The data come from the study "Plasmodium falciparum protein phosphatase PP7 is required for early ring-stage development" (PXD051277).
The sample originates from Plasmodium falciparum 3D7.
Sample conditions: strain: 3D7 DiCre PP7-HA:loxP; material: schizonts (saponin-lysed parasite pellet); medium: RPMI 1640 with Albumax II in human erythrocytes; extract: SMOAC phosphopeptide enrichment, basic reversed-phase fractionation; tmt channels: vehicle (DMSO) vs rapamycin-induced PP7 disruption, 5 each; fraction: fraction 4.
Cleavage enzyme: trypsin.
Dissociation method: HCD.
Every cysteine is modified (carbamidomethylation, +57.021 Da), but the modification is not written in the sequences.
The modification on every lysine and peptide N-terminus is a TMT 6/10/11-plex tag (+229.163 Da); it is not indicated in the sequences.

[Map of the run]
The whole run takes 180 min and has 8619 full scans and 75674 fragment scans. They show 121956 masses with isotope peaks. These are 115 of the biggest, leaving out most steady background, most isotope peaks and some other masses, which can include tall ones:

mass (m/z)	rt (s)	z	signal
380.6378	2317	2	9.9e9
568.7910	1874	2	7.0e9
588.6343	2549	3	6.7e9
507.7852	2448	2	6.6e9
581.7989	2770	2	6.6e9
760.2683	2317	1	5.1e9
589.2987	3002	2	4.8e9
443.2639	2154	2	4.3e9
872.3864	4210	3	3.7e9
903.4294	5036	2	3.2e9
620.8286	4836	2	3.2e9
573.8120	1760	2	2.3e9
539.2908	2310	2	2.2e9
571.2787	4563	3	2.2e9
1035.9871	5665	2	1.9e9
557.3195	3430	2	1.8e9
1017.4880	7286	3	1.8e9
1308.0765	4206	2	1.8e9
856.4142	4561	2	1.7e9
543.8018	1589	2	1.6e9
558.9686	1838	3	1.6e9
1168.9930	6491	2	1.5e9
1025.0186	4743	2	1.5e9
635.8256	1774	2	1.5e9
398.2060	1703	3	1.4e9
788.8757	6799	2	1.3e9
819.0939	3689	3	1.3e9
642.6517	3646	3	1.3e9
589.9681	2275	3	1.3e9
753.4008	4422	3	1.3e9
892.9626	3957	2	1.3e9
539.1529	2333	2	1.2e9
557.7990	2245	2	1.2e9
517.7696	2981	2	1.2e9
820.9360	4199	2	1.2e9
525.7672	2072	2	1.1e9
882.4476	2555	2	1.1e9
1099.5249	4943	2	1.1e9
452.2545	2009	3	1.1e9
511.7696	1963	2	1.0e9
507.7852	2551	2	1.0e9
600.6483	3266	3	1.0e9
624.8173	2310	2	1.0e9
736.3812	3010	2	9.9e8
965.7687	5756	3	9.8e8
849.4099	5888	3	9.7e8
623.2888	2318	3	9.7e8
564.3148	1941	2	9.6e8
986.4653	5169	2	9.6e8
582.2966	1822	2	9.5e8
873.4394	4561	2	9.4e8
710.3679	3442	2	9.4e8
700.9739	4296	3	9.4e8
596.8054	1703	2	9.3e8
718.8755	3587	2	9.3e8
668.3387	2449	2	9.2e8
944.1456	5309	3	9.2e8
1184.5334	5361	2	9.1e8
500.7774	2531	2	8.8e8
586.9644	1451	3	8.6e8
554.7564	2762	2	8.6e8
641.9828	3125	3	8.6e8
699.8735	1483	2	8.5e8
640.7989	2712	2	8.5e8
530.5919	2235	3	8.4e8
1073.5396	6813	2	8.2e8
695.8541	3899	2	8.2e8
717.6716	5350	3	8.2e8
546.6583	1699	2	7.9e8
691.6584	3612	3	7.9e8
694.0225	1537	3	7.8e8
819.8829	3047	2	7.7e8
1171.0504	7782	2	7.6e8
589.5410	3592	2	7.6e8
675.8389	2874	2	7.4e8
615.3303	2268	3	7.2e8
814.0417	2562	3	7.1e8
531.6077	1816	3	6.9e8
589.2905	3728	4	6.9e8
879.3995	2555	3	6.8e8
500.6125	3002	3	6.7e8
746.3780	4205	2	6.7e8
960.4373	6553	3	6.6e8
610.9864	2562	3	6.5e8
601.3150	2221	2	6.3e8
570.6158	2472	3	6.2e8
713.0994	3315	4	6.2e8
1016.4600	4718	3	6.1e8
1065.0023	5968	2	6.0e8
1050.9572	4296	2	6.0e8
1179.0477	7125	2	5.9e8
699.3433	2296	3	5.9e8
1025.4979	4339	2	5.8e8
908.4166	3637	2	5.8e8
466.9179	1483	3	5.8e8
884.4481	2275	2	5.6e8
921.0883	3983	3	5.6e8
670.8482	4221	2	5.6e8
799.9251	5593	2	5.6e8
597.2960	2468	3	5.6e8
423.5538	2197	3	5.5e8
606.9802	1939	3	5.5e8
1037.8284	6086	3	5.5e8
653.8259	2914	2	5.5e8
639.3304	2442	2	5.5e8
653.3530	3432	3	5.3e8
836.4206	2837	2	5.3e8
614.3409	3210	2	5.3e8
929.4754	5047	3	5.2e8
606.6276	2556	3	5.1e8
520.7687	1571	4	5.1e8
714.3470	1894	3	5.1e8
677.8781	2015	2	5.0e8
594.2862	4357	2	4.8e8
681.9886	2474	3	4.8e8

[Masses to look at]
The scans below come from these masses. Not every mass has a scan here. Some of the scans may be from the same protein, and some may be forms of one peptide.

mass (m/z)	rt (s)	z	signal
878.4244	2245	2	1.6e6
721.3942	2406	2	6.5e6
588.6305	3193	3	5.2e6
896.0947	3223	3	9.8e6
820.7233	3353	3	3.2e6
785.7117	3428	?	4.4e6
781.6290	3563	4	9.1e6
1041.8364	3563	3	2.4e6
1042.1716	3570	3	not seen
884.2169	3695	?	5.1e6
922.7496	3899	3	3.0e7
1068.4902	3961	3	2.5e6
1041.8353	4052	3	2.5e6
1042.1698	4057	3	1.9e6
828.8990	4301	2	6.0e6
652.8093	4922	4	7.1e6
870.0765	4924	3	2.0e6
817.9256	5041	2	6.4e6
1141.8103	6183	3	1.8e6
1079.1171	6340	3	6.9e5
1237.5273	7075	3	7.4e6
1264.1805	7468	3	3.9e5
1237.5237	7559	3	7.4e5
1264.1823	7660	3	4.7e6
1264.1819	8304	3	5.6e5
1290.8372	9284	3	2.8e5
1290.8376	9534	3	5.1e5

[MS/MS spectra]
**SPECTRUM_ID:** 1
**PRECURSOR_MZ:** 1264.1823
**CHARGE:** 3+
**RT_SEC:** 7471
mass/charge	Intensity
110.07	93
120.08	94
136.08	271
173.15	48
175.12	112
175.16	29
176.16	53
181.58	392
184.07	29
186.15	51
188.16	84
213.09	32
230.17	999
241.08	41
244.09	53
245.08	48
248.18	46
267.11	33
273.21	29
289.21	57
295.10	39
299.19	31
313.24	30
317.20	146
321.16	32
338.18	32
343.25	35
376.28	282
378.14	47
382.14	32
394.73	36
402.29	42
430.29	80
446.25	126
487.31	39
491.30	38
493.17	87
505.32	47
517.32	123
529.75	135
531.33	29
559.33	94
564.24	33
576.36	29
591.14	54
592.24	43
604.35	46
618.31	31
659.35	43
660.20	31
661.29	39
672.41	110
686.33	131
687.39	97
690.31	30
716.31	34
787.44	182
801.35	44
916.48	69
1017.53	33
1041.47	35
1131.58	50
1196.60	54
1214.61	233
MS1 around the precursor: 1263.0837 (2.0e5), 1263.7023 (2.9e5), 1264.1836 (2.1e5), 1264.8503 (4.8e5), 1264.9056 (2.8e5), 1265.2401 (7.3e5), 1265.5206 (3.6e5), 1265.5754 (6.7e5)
Sequence: SLSST[Phospho]FNNIDEYYYS[Phospho]ADEEDTRDNSFYR (0.30); alternatively SLSST[Phospho]FNNIDEYY[Phospho]YSADEEDTRDNSFYR (0.15); alternatively SLSST[Phospho]FNNIDEY[Phospho]YYSADEEDTRDNSFYR (0.15); alternatively SLSST[Phospho]FNNIDEYYY[Phospho]SADEEDTRDNSFYR (0.15)
The site of the modification is ambiguous.
Source protein: choline-phosphate cytidylyltransferase (PF3D7_1316600, Q8IEE9), if the peptide is right
Annotated peaks (best match): 175.12 y1, 338.18 y2, 686.33 y5, 801.35 y6, 529.75 y8 2+, 716.31 y11 2+, 317.20 b1, 430.29 b2, 517.32 b3, 604.35 b4, 321.16 y2-NH3, 1041.47 y8-NH3, 687.39 b5-H3PO4, 289.21 a1, 402.29 a2, 576.36 a4, 120.08 imm. F, 136.08 imm. Y, 230.17 whole tag

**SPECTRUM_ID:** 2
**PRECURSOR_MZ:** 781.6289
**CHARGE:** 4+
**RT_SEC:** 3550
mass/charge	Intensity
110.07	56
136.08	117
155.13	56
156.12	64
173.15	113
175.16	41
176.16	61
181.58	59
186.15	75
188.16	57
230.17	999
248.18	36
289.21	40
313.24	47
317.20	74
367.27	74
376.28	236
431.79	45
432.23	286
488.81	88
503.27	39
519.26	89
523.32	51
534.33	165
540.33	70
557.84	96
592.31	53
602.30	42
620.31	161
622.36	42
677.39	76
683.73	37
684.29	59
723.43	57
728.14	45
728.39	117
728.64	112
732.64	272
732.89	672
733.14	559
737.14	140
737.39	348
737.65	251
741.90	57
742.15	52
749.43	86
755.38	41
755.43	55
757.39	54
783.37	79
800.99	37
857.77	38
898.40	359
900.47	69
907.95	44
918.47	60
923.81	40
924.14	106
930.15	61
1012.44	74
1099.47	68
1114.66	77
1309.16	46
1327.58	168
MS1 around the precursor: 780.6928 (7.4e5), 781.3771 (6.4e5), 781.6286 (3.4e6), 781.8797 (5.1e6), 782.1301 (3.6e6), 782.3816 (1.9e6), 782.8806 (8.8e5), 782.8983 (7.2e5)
Sequence: SDSTYDNSLDKES[Phospho]S[Phospho]NEKK (0.98)
Source protein: choline-phosphate cytidylyltransferase (PF3D7_1316600, Q8IEE9)
Annotated peaks: 376.28 y1, 367.27 y2 2+, 431.79 y3 2+, 488.81 y4 2+, 317.20 b1, 432.23 b2, 519.26 b3, 620.31 b4, 783.37 b5, 898.40 b6, 1012.44 b7, 1099.47 b8, 1327.58 b10, 523.32 y5-H3PO4 2+, 602.30 b4-H2O, 289.21 a1, 592.31 a4, 755.38 a5, 136.08 imm. Y, 230.17 whole tag

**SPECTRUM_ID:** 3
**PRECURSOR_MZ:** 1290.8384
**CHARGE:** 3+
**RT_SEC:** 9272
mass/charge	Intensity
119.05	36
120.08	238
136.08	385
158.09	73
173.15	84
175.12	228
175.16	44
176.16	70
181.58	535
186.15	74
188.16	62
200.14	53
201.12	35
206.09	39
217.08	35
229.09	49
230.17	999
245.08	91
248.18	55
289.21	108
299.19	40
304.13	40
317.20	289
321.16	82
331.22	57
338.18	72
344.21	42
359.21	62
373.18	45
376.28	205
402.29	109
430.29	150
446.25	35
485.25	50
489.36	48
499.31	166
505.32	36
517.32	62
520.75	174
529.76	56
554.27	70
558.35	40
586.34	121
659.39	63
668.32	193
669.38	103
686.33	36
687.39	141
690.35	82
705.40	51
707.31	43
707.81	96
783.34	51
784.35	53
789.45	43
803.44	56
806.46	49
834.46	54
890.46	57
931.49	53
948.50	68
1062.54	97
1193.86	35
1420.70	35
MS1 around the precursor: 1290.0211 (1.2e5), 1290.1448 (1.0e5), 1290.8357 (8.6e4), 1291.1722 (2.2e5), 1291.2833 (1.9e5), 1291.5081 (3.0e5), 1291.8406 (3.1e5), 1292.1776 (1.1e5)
Sequence: SLSSTFNNIDEY[Phospho]YY[Phospho]SADEEDTRDNS[Phospho]FYR (0.30); alternatively SLSSTFNNIDEY[Phospho]Y[Phospho]YSADEEDTRDNS[Phospho]FYR (0.30); alternatively SLSSTFNNIDEYY[Phospho]Y[Phospho]SADEEDTRDNS[Phospho]FYR (0.25)
The site of the modification is ambiguous.
Source protein: choline-phosphate cytidylyltransferase (PF3D7_1316600, Q8IEE9)
Annotated peaks (best match): 175.12 y1, 338.18 y2, 485.25 y3, 317.20 b1, 430.29 b2, 517.32 b3, 705.40 b5, 158.09 y1-NH3, 321.16 y2-NH3, 554.27 y4-H3PO4, 668.32 y5-H3PO4, 783.34 y6-H3PO4, 520.75 y8-H3PO4 2+, 707.31 y11-H3PO4 2+, 499.31 b3-H2O, 586.34 b4-H2O, 687.39 b5-H2O, 834.46 b6-H2O, 948.50 b7-H2O, 1062.54 b8-H2O, 289.21 a1, 402.29 a2, 201.12 int(LS), 217.08 int(DT), 229.09 int(NN), 245.08 int(DE), 373.18 int(DTR), 120.08 imm. F, 136.08 imm. Y, 230.17 whole tag

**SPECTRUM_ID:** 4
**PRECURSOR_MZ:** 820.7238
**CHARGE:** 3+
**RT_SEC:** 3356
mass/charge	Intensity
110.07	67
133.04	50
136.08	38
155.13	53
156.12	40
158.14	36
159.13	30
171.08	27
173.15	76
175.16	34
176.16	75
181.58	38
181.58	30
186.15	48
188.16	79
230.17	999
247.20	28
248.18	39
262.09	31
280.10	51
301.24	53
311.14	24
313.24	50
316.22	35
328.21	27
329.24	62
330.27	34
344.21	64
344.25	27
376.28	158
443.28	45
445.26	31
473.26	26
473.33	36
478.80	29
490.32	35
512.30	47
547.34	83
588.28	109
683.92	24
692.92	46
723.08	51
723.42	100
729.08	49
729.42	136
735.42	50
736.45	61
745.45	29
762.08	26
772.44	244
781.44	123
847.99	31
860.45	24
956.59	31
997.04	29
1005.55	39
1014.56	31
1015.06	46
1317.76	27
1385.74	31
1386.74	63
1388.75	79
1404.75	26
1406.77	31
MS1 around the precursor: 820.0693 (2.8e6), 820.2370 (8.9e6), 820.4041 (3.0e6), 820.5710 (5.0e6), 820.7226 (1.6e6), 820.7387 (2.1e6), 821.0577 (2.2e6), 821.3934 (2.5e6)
Sequence: VNS[Phospho]VQT[Phospho]QKS[Phospho]QDGNK (0.70)
Source protein: choline-phosphate cytidylyltransferase (PF3D7_1316600, Q8IEE9), if the peptide is right
Annotated peaks: 376.28 y1, 490.32 y2, 547.34 y3, 329.24 b1, 443.28 b2, 512.30 b3-H3PO4, 301.24 a1, 230.17 whole tag

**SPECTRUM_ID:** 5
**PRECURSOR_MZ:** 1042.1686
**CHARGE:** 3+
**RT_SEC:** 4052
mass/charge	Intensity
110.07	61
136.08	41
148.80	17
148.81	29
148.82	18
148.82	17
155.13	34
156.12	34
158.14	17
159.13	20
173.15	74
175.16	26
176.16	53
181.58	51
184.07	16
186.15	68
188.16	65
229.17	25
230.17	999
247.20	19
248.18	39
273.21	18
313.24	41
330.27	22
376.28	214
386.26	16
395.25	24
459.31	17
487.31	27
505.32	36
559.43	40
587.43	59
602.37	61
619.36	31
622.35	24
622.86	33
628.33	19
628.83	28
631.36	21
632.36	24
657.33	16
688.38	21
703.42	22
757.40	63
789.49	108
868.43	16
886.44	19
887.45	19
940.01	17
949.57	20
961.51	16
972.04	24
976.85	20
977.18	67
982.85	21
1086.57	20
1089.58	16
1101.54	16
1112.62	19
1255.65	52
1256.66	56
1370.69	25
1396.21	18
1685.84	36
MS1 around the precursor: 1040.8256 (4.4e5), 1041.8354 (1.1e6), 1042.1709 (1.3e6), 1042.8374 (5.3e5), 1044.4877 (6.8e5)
Sequence: KSDSTYDNS[Phospho]LDKESS[Phospho]NEK with an M+1 precursor (0.50); alternatively KSDSTYDNS[Phospho]LDKES[Phospho]SNEK with an M+1 precursor (0.15); alternatively KSDSTYDN[Deamidated]SLDKES[Phospho]S[Phospho]NEK (0.15); alternatively KSDSTYDNSLDKES[Phospho]S[Phospho]NEK with an M+1 precursor (0.10)
Source protein: choline-phosphate cytidylyltransferase (PF3D7_1316600, Q8IEE9)
Annotated peaks (best match): 376.28 y1, 505.32 y2, 619.36 y3, 587.43 b1, 789.49 b3, 395.25 b3 2+, 1255.65 b7, 628.33 b7 2+, 487.31 y2-H2O, 688.38 y4-H3PO4, 631.36 y7-H3PO4 2+, 559.43 a1, 136.08 imm. Y, 230.17 whole tag, 628.83 b7 2+ 13C, 1256.66 b7 13C

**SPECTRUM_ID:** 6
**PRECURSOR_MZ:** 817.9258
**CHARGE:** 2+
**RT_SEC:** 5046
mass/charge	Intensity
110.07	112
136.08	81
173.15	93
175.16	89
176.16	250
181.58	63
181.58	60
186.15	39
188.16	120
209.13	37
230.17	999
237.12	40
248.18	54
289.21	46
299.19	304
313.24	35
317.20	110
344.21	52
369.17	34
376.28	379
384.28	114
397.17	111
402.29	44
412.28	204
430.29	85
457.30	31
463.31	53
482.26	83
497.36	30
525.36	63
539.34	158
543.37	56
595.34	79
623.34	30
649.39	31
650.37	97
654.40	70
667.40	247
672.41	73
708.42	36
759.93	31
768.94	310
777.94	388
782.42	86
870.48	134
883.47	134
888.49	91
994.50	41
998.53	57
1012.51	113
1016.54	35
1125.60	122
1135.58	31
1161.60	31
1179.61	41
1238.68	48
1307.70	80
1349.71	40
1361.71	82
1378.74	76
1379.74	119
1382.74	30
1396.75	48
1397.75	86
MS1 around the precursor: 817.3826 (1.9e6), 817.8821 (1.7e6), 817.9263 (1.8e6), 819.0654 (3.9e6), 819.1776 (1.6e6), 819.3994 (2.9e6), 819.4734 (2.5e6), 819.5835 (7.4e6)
Sequence: S[Phospho]ILETDQYK (0.99)
Source protein: choline-phosphate cytidylyltransferase (PF3D7_1316600, Q8IEE9)
Annotated peaks: 376.28 y1, 539.34 y2, 667.40 y3, 782.42 y4, 883.47 y5, 1012.51 y6, 1125.60 y7, 1238.68 y8, 397.17 b1, 623.34 b3, 649.39 y3-H2O, 650.37 y3-NH3, 994.50 y6-H2O, 412.28 b2-H3PO4, 525.36 b3-H3PO4, 654.40 b4-H3PO4, 870.48 b6-H3PO4, 998.53 b7-H3PO4, 1161.60 b8-H3PO4, 369.17 a1, 482.26 a2, 595.34 a3, 768.94 precursor-H3PO4 2+, 136.08 imm. Y, 230.17 whole tag

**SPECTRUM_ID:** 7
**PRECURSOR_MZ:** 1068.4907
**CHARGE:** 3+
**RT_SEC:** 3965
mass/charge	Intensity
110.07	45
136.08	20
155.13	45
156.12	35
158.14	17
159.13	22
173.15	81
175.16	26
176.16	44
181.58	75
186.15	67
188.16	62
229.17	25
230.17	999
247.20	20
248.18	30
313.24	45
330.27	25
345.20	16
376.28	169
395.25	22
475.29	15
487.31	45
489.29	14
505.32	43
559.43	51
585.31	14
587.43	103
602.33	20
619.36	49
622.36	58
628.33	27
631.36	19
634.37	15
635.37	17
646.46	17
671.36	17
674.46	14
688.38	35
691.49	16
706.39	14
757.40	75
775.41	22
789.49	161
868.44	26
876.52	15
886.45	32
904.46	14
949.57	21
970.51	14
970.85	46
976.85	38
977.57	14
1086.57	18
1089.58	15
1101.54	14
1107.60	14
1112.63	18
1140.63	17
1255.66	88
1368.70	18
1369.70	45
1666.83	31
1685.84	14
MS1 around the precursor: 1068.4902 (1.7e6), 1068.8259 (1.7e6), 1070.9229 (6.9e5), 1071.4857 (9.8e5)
Sequence: not identified

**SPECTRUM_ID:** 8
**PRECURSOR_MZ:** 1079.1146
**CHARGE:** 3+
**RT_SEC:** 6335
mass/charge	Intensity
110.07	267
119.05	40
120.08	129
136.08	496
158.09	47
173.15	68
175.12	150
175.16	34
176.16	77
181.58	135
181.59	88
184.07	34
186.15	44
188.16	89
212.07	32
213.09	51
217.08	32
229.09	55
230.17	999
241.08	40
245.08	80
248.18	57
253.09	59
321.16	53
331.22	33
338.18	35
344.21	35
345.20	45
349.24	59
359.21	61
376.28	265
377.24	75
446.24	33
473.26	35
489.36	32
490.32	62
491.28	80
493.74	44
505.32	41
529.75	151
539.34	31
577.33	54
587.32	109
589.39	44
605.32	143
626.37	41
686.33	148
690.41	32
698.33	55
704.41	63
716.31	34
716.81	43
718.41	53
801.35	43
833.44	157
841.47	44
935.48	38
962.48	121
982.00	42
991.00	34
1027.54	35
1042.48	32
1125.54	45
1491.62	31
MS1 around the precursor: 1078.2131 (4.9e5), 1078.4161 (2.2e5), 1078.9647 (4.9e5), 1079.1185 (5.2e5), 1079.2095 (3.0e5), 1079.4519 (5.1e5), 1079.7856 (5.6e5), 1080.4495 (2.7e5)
Sequence: FNNIDEYYYS[Phospho]ADEEDTRDNSFYR (0.45); alternatively FNNIDEYYY[Phospho]SADEEDTRDNSFYR (0.30); alternatively FNNIDEYY[Phospho]YSADEEDTRDNSFYR (0.25)
The site of the modification is ambiguous.
Source protein: choline-phosphate cytidylyltransferase (PF3D7_1316600, Q8IEE9)
Annotated peaks (best match): 175.12 y1, 338.18 y2, 686.33 y5, 801.35 y6, 529.75 y8 2+, 716.31 y11 2+, 377.24 b1, 491.28 b2, 605.32 b3, 718.41 b4, 833.44 b5, 962.48 b6, 1125.54 b7, 158.09 y1-NH3, 321.16 y2-NH3, 349.24 a1, 577.33 a3, 690.41 a4, 120.08 imm. F, 136.08 imm. Y, 230.17 whole tag, 716.81 y11 2+ 13C

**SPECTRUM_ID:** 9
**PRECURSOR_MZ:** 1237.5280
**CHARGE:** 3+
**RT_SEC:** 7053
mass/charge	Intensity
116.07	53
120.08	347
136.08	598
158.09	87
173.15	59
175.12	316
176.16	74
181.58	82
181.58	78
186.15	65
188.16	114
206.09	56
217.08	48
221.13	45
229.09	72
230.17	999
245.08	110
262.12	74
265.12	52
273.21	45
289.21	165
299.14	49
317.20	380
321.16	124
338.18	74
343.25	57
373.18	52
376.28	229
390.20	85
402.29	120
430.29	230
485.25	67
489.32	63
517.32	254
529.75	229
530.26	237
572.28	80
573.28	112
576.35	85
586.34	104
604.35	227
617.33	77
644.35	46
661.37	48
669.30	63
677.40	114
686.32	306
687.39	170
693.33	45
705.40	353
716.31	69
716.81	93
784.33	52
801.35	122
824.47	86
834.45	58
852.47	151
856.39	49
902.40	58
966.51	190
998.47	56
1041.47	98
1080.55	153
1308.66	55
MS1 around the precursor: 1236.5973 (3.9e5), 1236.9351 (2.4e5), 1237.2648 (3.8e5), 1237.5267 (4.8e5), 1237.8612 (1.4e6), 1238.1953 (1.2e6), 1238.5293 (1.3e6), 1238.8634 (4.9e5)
Sequence: SLSSTFNNIDEYYYS[Phospho]ADEEDTRDNSFYR (0.55); alternatively SLSSTFNNIDEY[Phospho]YYSADEEDTRDNSFYR (0.15); alternatively SLSSTFNNIDEYYY[Phospho]SADEEDTRDNSFYR (0.15); alternatively SLSSTFNNIDEYY[Phospho]YSADEEDTRDNSFYR (0.10)
The site of the modification is ambiguous.
Source protein: choline-phosphate cytidylyltransferase (PF3D7_1316600, Q8IEE9)
Annotated peaks (best match): 175.12 y1, 338.18 y2, 485.25 y3, 572.28 y4, 686.32 y5, 801.35 y6, 529.75 y8 2+, 716.31 y11 2+, 317.20 b1, 430.29 b2, 517.32 b3, 604.35 b4, 705.40 b5, 852.47 b6, 966.51 b7, 1080.55 b8, 1308.66 b10, 158.09 y1-NH3, 321.16 y2-NH3, 669.30 y5-NH3, 784.33 y6-NH3, 1041.47 y8-NH3, 586.34 b4-H2O, 687.39 b5-H2O, 834.45 b6-H2O, 289.21 a1, 402.29 a2, 489.32 a3, 576.35 a4, 677.40 a5, 824.47 a6, 217.08 int(DT), 229.09 int(NN), 245.08 int(DE), 262.12 int(FN), 373.18 int(DTR), 120.08 imm. F, 136.08 imm. Y, 230.17 whole tag, 530.26 y8 2+ 13C, 716.81 y11 2+ 13C

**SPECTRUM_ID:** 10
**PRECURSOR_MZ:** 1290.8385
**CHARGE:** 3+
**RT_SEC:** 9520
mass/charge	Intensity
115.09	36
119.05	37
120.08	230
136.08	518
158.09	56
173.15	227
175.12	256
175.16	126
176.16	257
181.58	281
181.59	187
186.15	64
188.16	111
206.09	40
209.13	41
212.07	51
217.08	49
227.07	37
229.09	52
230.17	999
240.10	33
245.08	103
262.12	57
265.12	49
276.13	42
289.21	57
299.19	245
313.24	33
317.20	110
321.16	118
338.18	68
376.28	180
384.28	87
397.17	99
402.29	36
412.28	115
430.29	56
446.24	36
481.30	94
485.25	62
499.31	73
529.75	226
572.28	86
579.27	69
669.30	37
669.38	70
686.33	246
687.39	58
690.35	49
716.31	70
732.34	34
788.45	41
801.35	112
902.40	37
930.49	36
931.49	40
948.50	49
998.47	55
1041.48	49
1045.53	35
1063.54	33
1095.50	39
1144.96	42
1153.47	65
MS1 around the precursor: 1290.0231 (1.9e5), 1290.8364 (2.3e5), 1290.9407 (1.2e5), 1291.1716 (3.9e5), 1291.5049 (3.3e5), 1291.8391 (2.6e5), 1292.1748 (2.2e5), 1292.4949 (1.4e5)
Sequence: SLS[Phospho]STFNNIDEY[Phospho]YY[Phospho]SADEEDTRDNSFYR (0.15); alternatively SLS[Phospho]STFNNIDEY[Phospho]Y[Phospho]YSADEEDTRDNSFYR (0.15); alternatively SLS[Phospho]STFNNIDEYY[Phospho]Y[Phospho]SADEEDTRDNSFYR (0.15); alternatively S[Phospho]LSSTFNNIDEY[Phospho]YY[Phospho]SADEEDTRDNSFYR (0.10)
The site of the modification is ambiguous.
Source protein: choline-phosphate cytidylyltransferase (PF3D7_1316600, Q8IEE9), if the peptide is right
Annotated peaks (best match): 175.12 y1, 338.18 y2, 485.25 y3, 572.28 y4, 686.33 y5, 801.35 y6, 529.75 y8 2+, 716.31 y11 2+, 317.20 b1, 430.29 b2, 158.09 y1-NH3, 321.16 y2-NH3, 669.30 y5-NH3, 1041.48 y8-NH3, 412.28 b2-H2O, 499.31 b3-H3PO4, 579.27 b3-H2O, 687.39 b5-H3PO4, 948.50 b7-H3PO4, 289.21 a1, 402.29 a2, 120.08 imm. F, 136.08 imm. Y, 230.17 whole tag

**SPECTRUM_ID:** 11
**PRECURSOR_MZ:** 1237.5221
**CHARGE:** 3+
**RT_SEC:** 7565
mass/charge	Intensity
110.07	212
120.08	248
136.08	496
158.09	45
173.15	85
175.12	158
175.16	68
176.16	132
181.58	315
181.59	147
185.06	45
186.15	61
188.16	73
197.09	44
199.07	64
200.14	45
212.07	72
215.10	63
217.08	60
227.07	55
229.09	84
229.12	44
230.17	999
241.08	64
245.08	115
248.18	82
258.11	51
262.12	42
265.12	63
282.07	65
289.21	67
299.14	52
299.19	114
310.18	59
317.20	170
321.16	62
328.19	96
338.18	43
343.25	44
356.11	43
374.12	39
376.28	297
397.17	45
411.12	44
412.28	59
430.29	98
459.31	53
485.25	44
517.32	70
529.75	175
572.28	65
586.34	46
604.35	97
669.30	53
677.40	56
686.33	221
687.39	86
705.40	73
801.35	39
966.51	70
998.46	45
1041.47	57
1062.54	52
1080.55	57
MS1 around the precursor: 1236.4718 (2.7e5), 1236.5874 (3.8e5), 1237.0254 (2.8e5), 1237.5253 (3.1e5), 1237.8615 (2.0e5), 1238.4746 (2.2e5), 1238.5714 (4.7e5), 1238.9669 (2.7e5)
Sequence: SLSSTFNNIDEYYYS[Phospho]ADEEDTRDNSFYR (0.40); alternatively SLSSTFNNIDEYYY[Phospho]SADEEDTRDNSFYR (0.20); alternatively SLSSTFNNIDEYY[Phospho]YSADEEDTRDNSFYR (0.20); alternatively SLSSTFNNIDEY[Phospho]YYSADEEDTRDNSFYR (0.15)
The site of the modification is ambiguous.
Source protein: choline-phosphate cytidylyltransferase (PF3D7_1316600, Q8IEE9)
Annotated peaks (best match): 175.12 y1, 338.18 y2, 485.25 y3, 572.28 y4, 686.33 y5, 801.35 y6, 529.75 y8 2+, 317.20 b1, 430.29 b2, 517.32 b3, 604.35 b4, 705.40 b5, 966.51 b7, 1080.55 b8, 158.09 y1-NH3, 321.16 y2-NH3, 669.30 y5-NH3, 1041.47 y8-NH3, 412.28 b2-H2O, 586.34 b4-H2O, 687.39 b5-H2O, 1062.54 b8-H2O, 289.21 a1, 677.40 a5, 356.11 int(DEE-H2O), 374.12 int(DEE), 120.08 imm. F, 136.08 imm. Y, 230.17 whole tag

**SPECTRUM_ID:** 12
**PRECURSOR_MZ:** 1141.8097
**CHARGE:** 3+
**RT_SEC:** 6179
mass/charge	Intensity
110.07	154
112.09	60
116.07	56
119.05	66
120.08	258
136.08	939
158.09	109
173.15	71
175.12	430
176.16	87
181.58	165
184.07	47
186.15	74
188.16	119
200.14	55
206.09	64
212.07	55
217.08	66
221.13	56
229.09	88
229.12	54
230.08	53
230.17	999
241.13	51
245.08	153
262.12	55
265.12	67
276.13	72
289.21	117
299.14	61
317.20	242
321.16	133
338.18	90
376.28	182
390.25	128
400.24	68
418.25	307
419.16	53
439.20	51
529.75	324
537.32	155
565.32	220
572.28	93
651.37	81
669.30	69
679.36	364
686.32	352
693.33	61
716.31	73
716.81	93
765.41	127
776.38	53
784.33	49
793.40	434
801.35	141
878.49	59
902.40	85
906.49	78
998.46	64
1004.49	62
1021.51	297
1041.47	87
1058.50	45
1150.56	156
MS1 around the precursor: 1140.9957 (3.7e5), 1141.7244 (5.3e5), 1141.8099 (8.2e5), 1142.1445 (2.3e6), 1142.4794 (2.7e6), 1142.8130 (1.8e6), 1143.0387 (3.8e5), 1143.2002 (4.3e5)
Sequence: STFNNIDEYYYS[Phospho]ADEEDTRDNSFYR (0.40); alternatively STFNNIDEYY[Phospho]YSADEEDTRDNSFYR (0.20); alternatively STFNNIDEY[Phospho]YYSADEEDTRDNSFYR (0.20); alternatively STFNNIDEYYY[Phospho]SADEEDTRDNSFYR (0.15)
The site of the modification is ambiguous.
Source protein: choline-phosphate cytidylyltransferase (PF3D7_1316600, Q8IEE9)
Annotated peaks (best match): 175.12 y1, 338.18 y2, 572.28 y4, 686.32 y5, 801.35 y6, 1058.50 y8, 529.75 y8 2+, 716.31 y11 2+, 317.20 b1, 418.25 b2, 565.32 b3, 679.36 b4, 793.40 b5, 906.49 b6, 1021.51 b7, 1150.56 b8, 158.09 y1-NH3, 321.16 y2-NH3, 669.30 y5-NH3, 784.33 y6-NH3, 1041.47 y8-NH3, 400.24 b2-H2O, 776.38 b5-NH3, 1004.49 b7-NH3, 289.21 a1, 390.25 a2, 537.32 a3, 651.37 a4, 765.41 a5, 878.49 a6, 217.08 int(DT), 229.09 int(NN), 229.12 int(ID), 230.08 int(DN), 245.08 int(DE), 262.12 int(FN), 112.09 imm. R-NH3, 120.08 imm. F, 136.08 imm. Y, 230.17 whole tag, 716.81 y11 2+ 13C

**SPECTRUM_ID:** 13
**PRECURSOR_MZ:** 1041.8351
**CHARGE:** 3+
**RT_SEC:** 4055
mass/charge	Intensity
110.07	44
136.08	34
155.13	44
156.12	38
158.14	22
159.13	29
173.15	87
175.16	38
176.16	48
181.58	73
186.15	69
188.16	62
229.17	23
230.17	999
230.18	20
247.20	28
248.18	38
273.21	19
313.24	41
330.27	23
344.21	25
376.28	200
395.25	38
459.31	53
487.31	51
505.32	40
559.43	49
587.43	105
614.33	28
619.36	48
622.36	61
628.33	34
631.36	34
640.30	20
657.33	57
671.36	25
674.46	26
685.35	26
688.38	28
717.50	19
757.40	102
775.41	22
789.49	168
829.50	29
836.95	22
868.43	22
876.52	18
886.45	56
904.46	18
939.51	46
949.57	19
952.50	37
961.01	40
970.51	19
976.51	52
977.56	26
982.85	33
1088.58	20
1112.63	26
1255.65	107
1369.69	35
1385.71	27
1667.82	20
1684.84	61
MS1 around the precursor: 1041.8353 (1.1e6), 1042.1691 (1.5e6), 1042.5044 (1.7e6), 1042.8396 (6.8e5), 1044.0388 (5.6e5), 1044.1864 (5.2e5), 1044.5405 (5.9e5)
Sequence: KSDSTYDNS[Phospho]LDKESS[Phospho]NEK (0.80); alternatively KSDSTYDNS[Phospho]LDKES[Phospho]SNEK (0.15)
The site of the modification is ambiguous.
Source protein: choline-phosphate cytidylyltransferase (PF3D7_1316600, Q8IEE9)
Annotated peaks (best match): 376.28 y1, 505.32 y2, 619.36 y3, 587.43 b1, 674.46 b2, 789.49 b3, 395.25 b3 2+, 876.52 b4, 977.56 b5, 1255.65 b7, 628.33 b7 2+, 1369.69 b8, 685.35 b8 2+, 487.31 y2-H2O, 688.38 y4-H3PO4, 775.41 y5-H3PO4, 904.46 y6-H3PO4, 631.36 y7-H3PO4 2+, 559.43 a1, 949.57 a5, 136.08 imm. Y, 230.17 whole tag

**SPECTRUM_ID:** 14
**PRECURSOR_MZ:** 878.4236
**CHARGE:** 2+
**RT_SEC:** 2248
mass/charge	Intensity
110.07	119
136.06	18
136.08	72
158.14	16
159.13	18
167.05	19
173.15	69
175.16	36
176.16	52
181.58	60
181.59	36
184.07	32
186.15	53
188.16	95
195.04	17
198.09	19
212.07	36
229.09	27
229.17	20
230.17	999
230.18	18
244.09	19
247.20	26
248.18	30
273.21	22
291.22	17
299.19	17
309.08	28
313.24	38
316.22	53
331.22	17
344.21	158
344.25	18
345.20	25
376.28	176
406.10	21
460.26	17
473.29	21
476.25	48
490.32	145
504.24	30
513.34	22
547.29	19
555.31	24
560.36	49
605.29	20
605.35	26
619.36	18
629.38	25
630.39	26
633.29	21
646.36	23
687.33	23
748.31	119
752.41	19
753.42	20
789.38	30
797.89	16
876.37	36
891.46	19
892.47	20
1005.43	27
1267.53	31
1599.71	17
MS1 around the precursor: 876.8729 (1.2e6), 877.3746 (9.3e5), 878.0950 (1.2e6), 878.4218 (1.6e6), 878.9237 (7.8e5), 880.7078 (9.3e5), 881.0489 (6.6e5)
Sequence: NCEDQQFDNK (0.99)
Source protein: choline-phosphate cytidylyltransferase (PF3D7_1316600, Q8IEE9)
Annotated peaks: 376.28 y1, 490.32 y2, 605.35 y3, 752.41 y4, 344.21 b1, 504.24 b2, 633.29 b3, 748.31 b4, 876.37 b5, 473.29 y2-NH3, 316.22 a1, 476.25 a2, 605.29 a3, 230.17 whole tag

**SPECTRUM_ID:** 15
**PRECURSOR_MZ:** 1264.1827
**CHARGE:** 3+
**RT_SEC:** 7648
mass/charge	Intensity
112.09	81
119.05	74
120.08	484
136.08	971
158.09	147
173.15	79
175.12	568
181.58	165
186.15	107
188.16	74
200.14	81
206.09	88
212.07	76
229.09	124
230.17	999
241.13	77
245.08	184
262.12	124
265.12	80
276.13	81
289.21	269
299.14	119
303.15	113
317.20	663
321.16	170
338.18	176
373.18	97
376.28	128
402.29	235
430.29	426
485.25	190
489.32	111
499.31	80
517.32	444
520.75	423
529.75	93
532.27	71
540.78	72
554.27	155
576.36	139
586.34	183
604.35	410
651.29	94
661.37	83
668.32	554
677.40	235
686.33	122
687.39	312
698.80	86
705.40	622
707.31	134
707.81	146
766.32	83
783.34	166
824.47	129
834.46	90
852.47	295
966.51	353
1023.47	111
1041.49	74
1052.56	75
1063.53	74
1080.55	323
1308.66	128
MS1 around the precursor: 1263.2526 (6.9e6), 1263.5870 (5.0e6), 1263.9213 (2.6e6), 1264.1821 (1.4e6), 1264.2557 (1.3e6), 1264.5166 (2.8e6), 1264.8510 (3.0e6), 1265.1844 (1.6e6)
Sequence: SLSSTFNNIDEYYYS[Phospho]ADEEDTRDNS[Phospho]FYR (0.45); alternatively SLSSTFNNIDEY[Phospho]YYSADEEDTRDNS[Phospho]FYR (0.20); alternatively SLSSTFNNIDEYYY[Phospho]SADEEDTRDNS[Phospho]FYR (0.15); alternatively SLSSTFNNIDEYY[Phospho]YSADEEDTRDNS[Phospho]FYR (0.15)
The site of the modification is ambiguous.
Source protein: choline-phosphate cytidylyltransferase (PF3D7_1316600, Q8IEE9)
Annotated peaks (best match): 175.12 y1, 338.18 y2, 485.25 y3, 317.20 b1, 430.29 b2, 517.32 b3, 604.35 b4, 705.40 b5, 852.47 b6, 966.51 b7, 1080.55 b8, 1308.66 b10, 158.09 y1-NH3, 321.16 y2-NH3, 554.27 y4-H3PO4, 668.32 y5-H3PO4, 783.34 y6-H3PO4, 520.75 y8-H3PO4 2+, 707.31 y11-H3PO4 2+, 499.31 b3-H2O, 586.34 b4-H2O, 687.39 b5-H2O, 834.46 b6-H2O, 1063.53 b8-NH3, 289.21 a1, 402.29 a2, 489.32 a3, 576.36 a4, 677.40 a5, 824.47 a6, 1052.56 a8, 229.09 int(NN), 245.08 int(DE), 262.12 int(FN), 373.18 int(DTR), 112.09 imm. R-NH3, 120.08 imm. F, 136.08 imm. Y, 230.17 whole tag, 707.81 y11-H3PO4 2+ 13C

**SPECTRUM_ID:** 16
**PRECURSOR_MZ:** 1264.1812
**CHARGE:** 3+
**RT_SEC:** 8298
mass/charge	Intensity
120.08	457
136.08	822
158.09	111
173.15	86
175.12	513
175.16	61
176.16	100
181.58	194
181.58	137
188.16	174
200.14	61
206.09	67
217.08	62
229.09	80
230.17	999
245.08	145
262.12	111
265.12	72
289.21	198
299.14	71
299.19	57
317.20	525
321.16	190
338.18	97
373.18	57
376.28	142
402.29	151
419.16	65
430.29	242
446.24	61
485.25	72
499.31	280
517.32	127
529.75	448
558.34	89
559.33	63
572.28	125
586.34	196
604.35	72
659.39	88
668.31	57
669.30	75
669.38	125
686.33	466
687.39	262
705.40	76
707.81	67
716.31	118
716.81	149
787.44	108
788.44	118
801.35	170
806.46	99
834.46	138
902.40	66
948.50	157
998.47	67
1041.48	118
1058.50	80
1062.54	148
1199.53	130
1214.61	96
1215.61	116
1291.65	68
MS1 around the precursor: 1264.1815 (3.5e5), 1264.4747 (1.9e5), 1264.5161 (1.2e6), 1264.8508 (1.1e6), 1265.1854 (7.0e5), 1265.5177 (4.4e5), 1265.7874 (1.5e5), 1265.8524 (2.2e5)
Sequence: SLSST[Phospho]FNNIDEYYYS[Phospho]ADEEDTRDNSFYR (0.25); alternatively SLSST[Phospho]FNNIDEYY[Phospho]YSADEEDTRDNSFYR (0.20); alternatively SLSST[Phospho]FNNIDEYYY[Phospho]SADEEDTRDNSFYR (0.20); alternatively SLSST[Phospho]FNNIDEY[Phospho]YYSADEEDTRDNSFYR (0.20)
The site of the modification is ambiguous.
Source protein: choline-phosphate cytidylyltransferase (PF3D7_1316600, Q8IEE9)
Annotated peaks (best match): 175.12 y1, 338.18 y2, 485.25 y3, 572.28 y4, 686.33 y5, 801.35 y6, 1058.50 y8, 529.75 y8 2+, 716.31 y11 2+, 317.20 b1, 430.29 b2, 517.32 b3, 604.35 b4, 158.09 y1-NH3, 321.16 y2-NH3, 668.31 y5-H2O, 669.30 y5-NH3, 1041.48 y8-NH3, 499.31 b3-H2O, 586.34 b4-H2O, 687.39 b5-H3PO4, 834.46 b6-H3PO4, 948.50 b7-H3PO4, 1062.54 b8-H3PO4, 289.21 a1, 402.29 a2, 217.08 int(DT), 229.09 int(NN), 245.08 int(DE), 262.12 int(FN), 373.18 int(DTR), 120.08 imm. F, 136.08 imm. Y, 230.17 whole tag, 716.81 y11 2+ 13C

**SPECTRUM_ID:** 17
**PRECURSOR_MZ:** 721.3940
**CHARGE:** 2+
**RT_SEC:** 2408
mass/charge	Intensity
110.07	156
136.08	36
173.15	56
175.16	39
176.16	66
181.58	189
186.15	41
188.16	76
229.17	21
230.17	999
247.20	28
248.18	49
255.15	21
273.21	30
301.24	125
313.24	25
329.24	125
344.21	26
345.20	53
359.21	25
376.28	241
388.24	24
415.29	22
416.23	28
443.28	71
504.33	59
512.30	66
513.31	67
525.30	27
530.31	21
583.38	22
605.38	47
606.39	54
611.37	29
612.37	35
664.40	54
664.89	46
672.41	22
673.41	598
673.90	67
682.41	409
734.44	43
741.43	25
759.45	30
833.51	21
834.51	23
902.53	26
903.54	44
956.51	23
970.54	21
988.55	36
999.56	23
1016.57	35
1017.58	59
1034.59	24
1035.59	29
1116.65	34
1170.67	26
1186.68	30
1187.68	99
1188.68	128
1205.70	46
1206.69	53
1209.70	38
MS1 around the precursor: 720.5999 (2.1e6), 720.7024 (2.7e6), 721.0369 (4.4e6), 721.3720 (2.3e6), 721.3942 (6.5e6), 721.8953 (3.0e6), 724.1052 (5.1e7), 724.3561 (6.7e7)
Sequence: VNS[Phospho]VQTQK (0.95); alternatively VNSVQT[Phospho]QK (0.05)
The site of the modification is ambiguous.
Source protein: choline-phosphate cytidylyltransferase (PF3D7_1316600, Q8IEE9)
Annotated peaks (best match): 376.28 y1, 504.33 y2, 605.38 y3, 329.24 b1, 443.28 b2, 512.30 b3-H3PO4, 611.37 b4-H3PO4, 301.24 a1, 415.29 a2, 672.41 precursor-H3PO4 2+, 230.17 whole tag

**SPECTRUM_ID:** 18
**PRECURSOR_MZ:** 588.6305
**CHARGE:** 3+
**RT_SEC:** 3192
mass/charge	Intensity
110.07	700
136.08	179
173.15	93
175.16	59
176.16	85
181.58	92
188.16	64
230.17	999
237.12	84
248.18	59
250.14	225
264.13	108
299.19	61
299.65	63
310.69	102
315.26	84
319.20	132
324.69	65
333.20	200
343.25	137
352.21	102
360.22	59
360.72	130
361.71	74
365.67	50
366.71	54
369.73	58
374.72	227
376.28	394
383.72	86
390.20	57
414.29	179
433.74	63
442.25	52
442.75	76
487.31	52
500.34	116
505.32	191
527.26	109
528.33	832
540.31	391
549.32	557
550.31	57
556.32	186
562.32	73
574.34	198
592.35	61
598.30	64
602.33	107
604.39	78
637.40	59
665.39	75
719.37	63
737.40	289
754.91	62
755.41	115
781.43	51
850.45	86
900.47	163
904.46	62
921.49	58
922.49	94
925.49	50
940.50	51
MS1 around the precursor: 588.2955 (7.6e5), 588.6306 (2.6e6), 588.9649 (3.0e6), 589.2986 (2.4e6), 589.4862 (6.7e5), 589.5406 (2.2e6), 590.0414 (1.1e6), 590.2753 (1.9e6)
Sequence: IANHTYYS[Phospho]EK (0.55); alternatively IANHT[Phospho]YYSEK (0.35); alternatively IANHTY[Phospho]YSEK (0.05)
The site of the modification is ambiguous.
Source protein: choline-phosphate cytidylyltransferase (PF3D7_1316600, Q8IEE9)
Annotated peaks (best match): 376.28 y1, 505.32 y2, 343.25 b1, 414.29 b2, 528.33 b3, 665.39 b4, 333.20 b4 2+, 383.72 b5 2+, 487.31 y2-H2O, 574.34 y3-H3PO4, 737.40 y4-H3PO4, 900.47 y5-H3PO4, 324.69 b4-NH3 2+, 374.72 b5-H2O 2+, 315.26 a1, 500.34 a3, 637.40 a4, 110.07 imm. H, 136.08 imm. Y, 230.17 whole tag

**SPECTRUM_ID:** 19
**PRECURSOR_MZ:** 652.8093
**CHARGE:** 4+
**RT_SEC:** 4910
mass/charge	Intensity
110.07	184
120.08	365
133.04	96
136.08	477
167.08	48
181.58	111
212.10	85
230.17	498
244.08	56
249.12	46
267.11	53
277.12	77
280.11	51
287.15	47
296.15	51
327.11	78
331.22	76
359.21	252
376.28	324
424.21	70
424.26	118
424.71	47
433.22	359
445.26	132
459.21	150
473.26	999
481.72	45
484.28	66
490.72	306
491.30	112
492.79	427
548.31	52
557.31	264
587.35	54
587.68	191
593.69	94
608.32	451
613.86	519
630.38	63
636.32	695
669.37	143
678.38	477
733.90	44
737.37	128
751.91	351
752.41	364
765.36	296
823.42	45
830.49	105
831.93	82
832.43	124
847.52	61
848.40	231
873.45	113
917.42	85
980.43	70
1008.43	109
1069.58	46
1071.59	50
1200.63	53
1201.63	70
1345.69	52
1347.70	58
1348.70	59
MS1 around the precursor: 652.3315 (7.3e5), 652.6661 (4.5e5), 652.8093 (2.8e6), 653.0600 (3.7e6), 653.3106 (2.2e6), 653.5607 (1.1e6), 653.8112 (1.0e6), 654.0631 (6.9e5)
Sequence: ENYET[Phospho]CFELEHSLRDK (0.99)
Source protein: choline-phosphate cytidylyltransferase (PF3D7_1316600, Q8IEE9)
Annotated peaks: 376.28 y1, 491.30 y2, 847.52 y5, 424.26 y5 2+, 492.79 y6 2+, 557.31 y7 2+, 613.86 y8 2+, 678.38 y9 2+, 751.91 y10 2+, 831.93 y11 2+, 359.21 b1, 473.26 b2, 636.32 b3, 765.36 b4, 630.38 y3-NH3, 830.49 y5-NH3, 484.28 y6-NH3 2+, 548.31 y7-H2O 2+, 669.37 y9-H2O 2+, 823.42 y11-NH3 2+, 873.45 y12-H3PO4 2+, 848.40 b5-H3PO4, 1008.43 b6-H3PO4, 331.22 a1, 445.26 a2, 608.32 a3, 737.37 a4, 249.12 int(FE-CO), 267.11 int(EH), 277.12 int(FE), 110.07 imm. H, 120.08 imm. F, 133.04 imm. C(cam), 136.08 imm. Y, 230.17 whole tag, 752.41 y10 2+ 13C, 832.43 y11 2+ 13C

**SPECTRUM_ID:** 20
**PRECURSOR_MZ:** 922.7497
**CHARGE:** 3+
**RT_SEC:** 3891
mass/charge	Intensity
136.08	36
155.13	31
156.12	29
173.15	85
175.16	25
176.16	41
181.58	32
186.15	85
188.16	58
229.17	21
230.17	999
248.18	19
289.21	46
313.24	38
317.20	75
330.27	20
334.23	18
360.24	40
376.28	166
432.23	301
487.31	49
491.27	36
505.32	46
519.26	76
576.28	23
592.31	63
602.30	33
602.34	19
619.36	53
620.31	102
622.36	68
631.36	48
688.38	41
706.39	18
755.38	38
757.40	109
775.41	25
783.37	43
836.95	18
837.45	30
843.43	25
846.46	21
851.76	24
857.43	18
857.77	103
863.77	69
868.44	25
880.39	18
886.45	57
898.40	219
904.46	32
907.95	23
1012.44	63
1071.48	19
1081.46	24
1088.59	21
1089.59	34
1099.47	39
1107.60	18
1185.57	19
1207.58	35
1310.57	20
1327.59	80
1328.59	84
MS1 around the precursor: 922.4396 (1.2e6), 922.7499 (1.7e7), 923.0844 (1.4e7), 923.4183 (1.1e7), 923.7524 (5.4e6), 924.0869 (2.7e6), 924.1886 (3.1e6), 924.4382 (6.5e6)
Relative to scan 2, this peptide measures about 357.26 Da lighter. Shared peaks include scan 2's b1, b2, b3, b4, b5, b6, b7 and y1.
Sequence: SDSTYDNS[Phospho]LDKES[Phospho]SNEK (0.70); alternatively SDSTYDNS[Phospho]LDKESS[Phospho]NEK (0.30)
The site of the modification is ambiguous.
Source protein: choline-phosphate cytidylyltransferase (PF3D7_1316600, Q8IEE9)
Annotated peaks (best match): 376.28 y1, 505.32 y2, 619.36 y3, 706.39 y4, 317.20 b1, 432.23 b2, 519.26 b3, 620.31 b4, 783.37 b5, 898.40 b6, 1012.44 b7, 487.31 y2-H2O, 602.34 y3-NH3, 688.38 y4-H2O, 775.41 y5-H3PO4, 904.46 y6-H3PO4, 631.36 y7-H3PO4 2+, 602.30 b4-H2O, 880.39 b6-H2O, 1081.46 b8-H3PO4, 289.21 a1, 491.27 a3, 592.31 a4, 755.38 a5, 136.08 imm. Y, 230.17 whole tag

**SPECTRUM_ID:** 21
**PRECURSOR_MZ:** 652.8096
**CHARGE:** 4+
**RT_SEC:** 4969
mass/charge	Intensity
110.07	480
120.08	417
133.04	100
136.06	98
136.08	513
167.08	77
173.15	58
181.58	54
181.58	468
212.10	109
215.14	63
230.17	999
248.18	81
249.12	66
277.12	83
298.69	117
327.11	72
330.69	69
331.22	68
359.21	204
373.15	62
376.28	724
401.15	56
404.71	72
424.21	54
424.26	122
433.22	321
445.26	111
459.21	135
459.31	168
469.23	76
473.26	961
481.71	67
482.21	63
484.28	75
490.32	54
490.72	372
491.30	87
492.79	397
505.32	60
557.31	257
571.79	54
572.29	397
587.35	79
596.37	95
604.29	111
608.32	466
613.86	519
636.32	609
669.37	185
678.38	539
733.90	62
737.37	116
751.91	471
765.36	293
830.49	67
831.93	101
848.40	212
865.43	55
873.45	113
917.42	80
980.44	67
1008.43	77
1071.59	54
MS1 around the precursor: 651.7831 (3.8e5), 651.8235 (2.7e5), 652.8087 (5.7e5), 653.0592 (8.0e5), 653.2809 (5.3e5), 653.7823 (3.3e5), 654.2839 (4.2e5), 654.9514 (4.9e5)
The same precursor as scan 19. The peaks in common include that scan's y2, y5 2+, y6 2+, y7 2+, y8 2+, y9 2+, y10 2+ and y11 2+.
Sequence: ENYET[Phospho]CFELEHSLRDK (0.99)
Source protein: choline-phosphate cytidylyltransferase (PF3D7_1316600, Q8IEE9)
Annotated peaks: 376.28 y1, 491.30 y2, 424.26 y5 2+, 492.79 y6 2+, 557.31 y7 2+, 613.86 y8 2+, 678.38 y9 2+, 751.91 y10 2+, 831.93 y11 2+, 359.21 b1, 473.26 b2, 636.32 b3, 765.36 b4, 830.49 y5-NH3, 484.28 y6-NH3 2+, 669.37 y9-H2O 2+, 873.45 y12-H3PO4 2+, 848.40 b5-H3PO4, 1008.43 b6-H3PO4, 331.22 a1, 445.26 a2, 608.32 a3, 737.37 a4, 249.12 int(FE-CO), 277.12 int(FE), 110.07 imm. H, 120.08 imm. F, 133.04 imm. C(cam), 136.08 imm. Y, 230.17 whole tag

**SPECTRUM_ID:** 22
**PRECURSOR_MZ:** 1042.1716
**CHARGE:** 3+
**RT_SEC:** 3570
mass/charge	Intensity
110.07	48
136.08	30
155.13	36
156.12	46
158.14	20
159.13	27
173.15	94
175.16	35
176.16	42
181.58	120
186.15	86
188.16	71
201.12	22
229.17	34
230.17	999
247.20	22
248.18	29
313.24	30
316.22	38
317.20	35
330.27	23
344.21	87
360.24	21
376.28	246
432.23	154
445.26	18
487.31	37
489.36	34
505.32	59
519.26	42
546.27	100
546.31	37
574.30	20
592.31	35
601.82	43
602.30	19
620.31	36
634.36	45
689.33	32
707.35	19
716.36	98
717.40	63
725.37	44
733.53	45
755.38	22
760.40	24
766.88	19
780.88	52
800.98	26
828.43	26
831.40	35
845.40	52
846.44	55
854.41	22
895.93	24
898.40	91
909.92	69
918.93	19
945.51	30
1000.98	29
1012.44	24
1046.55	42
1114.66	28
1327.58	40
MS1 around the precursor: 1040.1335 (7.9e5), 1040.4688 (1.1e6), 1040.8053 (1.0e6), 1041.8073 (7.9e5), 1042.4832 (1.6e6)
Sequence: SDSTYDNSLDKES[Phospho]S[Phospho]NEKK with an M+1 precursor (0.90)
Source protein: choline-phosphate cytidylyltransferase (PF3D7_1316600, Q8IEE9)
Annotated peaks: 376.28 y1, 733.53 y2, 317.20 b1, 432.23 b2, 519.26 b3, 620.31 b4, 898.40 b6, 1012.44 b7, 1327.58 b10, 602.30 b4-H2O, 592.31 a4, 136.08 imm. Y, 230.17 whole tag

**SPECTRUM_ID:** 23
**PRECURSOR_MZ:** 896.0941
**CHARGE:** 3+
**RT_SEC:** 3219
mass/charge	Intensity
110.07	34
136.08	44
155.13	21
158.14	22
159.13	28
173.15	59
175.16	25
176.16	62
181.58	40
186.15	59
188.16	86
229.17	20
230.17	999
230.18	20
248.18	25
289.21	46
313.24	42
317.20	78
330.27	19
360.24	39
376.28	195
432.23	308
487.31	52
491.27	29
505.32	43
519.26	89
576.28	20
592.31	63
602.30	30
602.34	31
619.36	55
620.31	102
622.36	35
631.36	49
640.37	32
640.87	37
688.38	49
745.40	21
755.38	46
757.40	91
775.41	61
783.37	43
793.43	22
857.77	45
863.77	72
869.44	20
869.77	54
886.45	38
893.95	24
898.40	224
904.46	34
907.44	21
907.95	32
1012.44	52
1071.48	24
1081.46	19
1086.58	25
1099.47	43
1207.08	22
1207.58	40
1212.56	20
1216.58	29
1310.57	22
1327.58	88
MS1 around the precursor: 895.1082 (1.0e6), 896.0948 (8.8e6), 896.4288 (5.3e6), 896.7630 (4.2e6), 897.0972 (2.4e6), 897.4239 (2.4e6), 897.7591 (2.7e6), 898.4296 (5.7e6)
Against scan 2, the neutral mass is about 437.23 Da lighter. Recurring here: that scan's b3, b4, b5, b6, b7, b8, b10 and y1.
Sequence: SDSTYDNSLDKESS[Phospho]NEK (0.90); alternatively SDSTYDNSLDKES[Phospho]SNEK (0.10)
The site of the modification is ambiguous.
Source protein: choline-phosphate cytidylyltransferase (PF3D7_1316600, Q8IEE9)
Annotated peaks (best match): 376.28 y1, 505.32 y2, 619.36 y3, 317.20 b1, 432.23 b2, 519.26 b3, 620.31 b4, 783.37 b5, 898.40 b6, 1012.44 b7, 1099.47 b8, 1212.56 b9, 1327.58 b10, 907.44 b12 2+, 487.31 y2-H2O, 602.34 y3-NH3, 688.38 y4-H3PO4, 775.41 y5-H3PO4, 904.46 y6-H3PO4, 631.36 y7-H3PO4 2+, 602.30 b4-H2O, 1081.46 b8-H2O, 1310.57 b10-NH3, 289.21 a1, 491.27 a3, 592.31 a4, 755.38 a5, 1071.48 a8, 136.08 imm. Y, 230.17 whole tag, 907.95 b12 2+ 13C

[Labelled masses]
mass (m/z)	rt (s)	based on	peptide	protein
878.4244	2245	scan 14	NCEDQQFDNK	choline-phosphate cytidylyltransferase (Q8IEE9)
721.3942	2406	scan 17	VNS[Phospho]VQTQK (site uncertain)	choline-phosphate cytidylyltransferase (Q8IEE9)
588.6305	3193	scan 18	IANHTYYS[Phospho]EK (site uncertain)	choline-phosphate cytidylyltransferase (Q8IEE9)
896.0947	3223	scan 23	SDSTYDNSLDKESS[Phospho]NEK (site uncertain)	choline-phosphate cytidylyltransferase (Q8IEE9)
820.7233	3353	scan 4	VNS[Phospho]VQT[Phospho]QKS[Phospho]QDGNK (uncertain)	choline-phosphate cytidylyltransferase (Q8IEE9), if the peptide is right
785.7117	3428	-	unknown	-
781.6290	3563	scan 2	SDSTYDNSLDKES[Phospho]S[Phospho]NEKK	choline-phosphate cytidylyltransferase (Q8IEE9)
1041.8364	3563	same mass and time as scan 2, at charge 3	SDSTYDNSLDKES[Phospho]S[Phospho]NEKK	choline-phosphate cytidylyltransferase (Q8IEE9)
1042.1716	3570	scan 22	SDSTYDNSLDKES[Phospho]S[Phospho]NEKK with an M+1 precursor	choline-phosphate cytidylyltransferase (Q8IEE9)
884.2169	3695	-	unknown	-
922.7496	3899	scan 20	SDSTYDNS[Phospho]LDKES[Phospho]SNEK (site uncertain)	choline-phosphate cytidylyltransferase (Q8IEE9)
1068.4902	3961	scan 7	unknown	-
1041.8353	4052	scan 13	KSDSTYDNS[Phospho]LDKESS[Phospho]NEK (site uncertain)	choline-phosphate cytidylyltransferase (Q8IEE9)
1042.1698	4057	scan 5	KSDSTYDNS[Phospho]LDKESS[Phospho]NEK with an M+1 precursor (modification uncertain)	choline-phosphate cytidylyltransferase (Q8IEE9)
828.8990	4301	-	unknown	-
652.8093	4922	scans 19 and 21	ENYET[Phospho]CFELEHSLRDK	choline-phosphate cytidylyltransferase (Q8IEE9)
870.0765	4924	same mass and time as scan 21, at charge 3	ENYET[Phospho]CFELEHSLRDK	choline-phosphate cytidylyltransferase (Q8IEE9)
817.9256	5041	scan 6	S[Phospho]ILETDQYK	choline-phosphate cytidylyltransferase (Q8IEE9)
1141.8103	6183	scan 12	STFNNIDEYYYS[Phospho]ADEEDTRDNSFYR (site uncertain)	choline-phosphate cytidylyltransferase (Q8IEE9)
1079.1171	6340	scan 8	FNNIDEYYYS[Phospho]ADEEDTRDNSFYR (site uncertain)	choline-phosphate cytidylyltransferase (Q8IEE9)
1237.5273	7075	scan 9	SLSSTFNNIDEYYYS[Phospho]ADEEDTRDNSFYR (site uncertain)	choline-phosphate cytidylyltransferase (Q8IEE9)
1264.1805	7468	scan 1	SLSST[Phospho]FNNIDEYYYS[Phospho]ADEEDTRDNSFYR (only a guess)	choline-phosphate cytidylyltransferase (Q8IEE9), if the peptide is right
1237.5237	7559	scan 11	SLSSTFNNIDEYYYS[Phospho]ADEEDTRDNSFYR (site uncertain)	choline-phosphate cytidylyltransferase (Q8IEE9)
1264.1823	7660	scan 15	SLSSTFNNIDEYYYS[Phospho]ADEEDTRDNS[Phospho]FYR (site uncertain)	choline-phosphate cytidylyltransferase (Q8IEE9)
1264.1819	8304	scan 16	SLSST[Phospho]FNNIDEYYYS[Phospho]ADEEDTRDNSFYR (site uncertain)	choline-phosphate cytidylyltransferase (Q8IEE9)
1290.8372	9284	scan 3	SLSSTFNNIDEY[Phospho]YY[Phospho]SADEEDTRDNS[Phospho]FYR (site uncertain)	choline-phosphate cytidylyltransferase (Q8IEE9)
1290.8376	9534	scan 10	SLS[Phospho]STFNNIDEY[Phospho]YY[Phospho]SADEEDTRDNSFYR (only a guess)	choline-phosphate cytidylyltransferase (Q8IEE9), if the peptide is right

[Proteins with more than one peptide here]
- Scans 2, 3, 5, 6, 8, 9, 11, 12, 13, 14, 15, 16, 17, 18, 19, 20, 21, 22 and 23: 11 peptides of choline-phosphate cytidylyltransferase (PF3D7_1316600, Q8IEE9). These scans cover residues 5-12, 318-345, 350-375, 471-489 and 499-517 of its 896 residues. Scans 1, 4 and 10 may belong here too.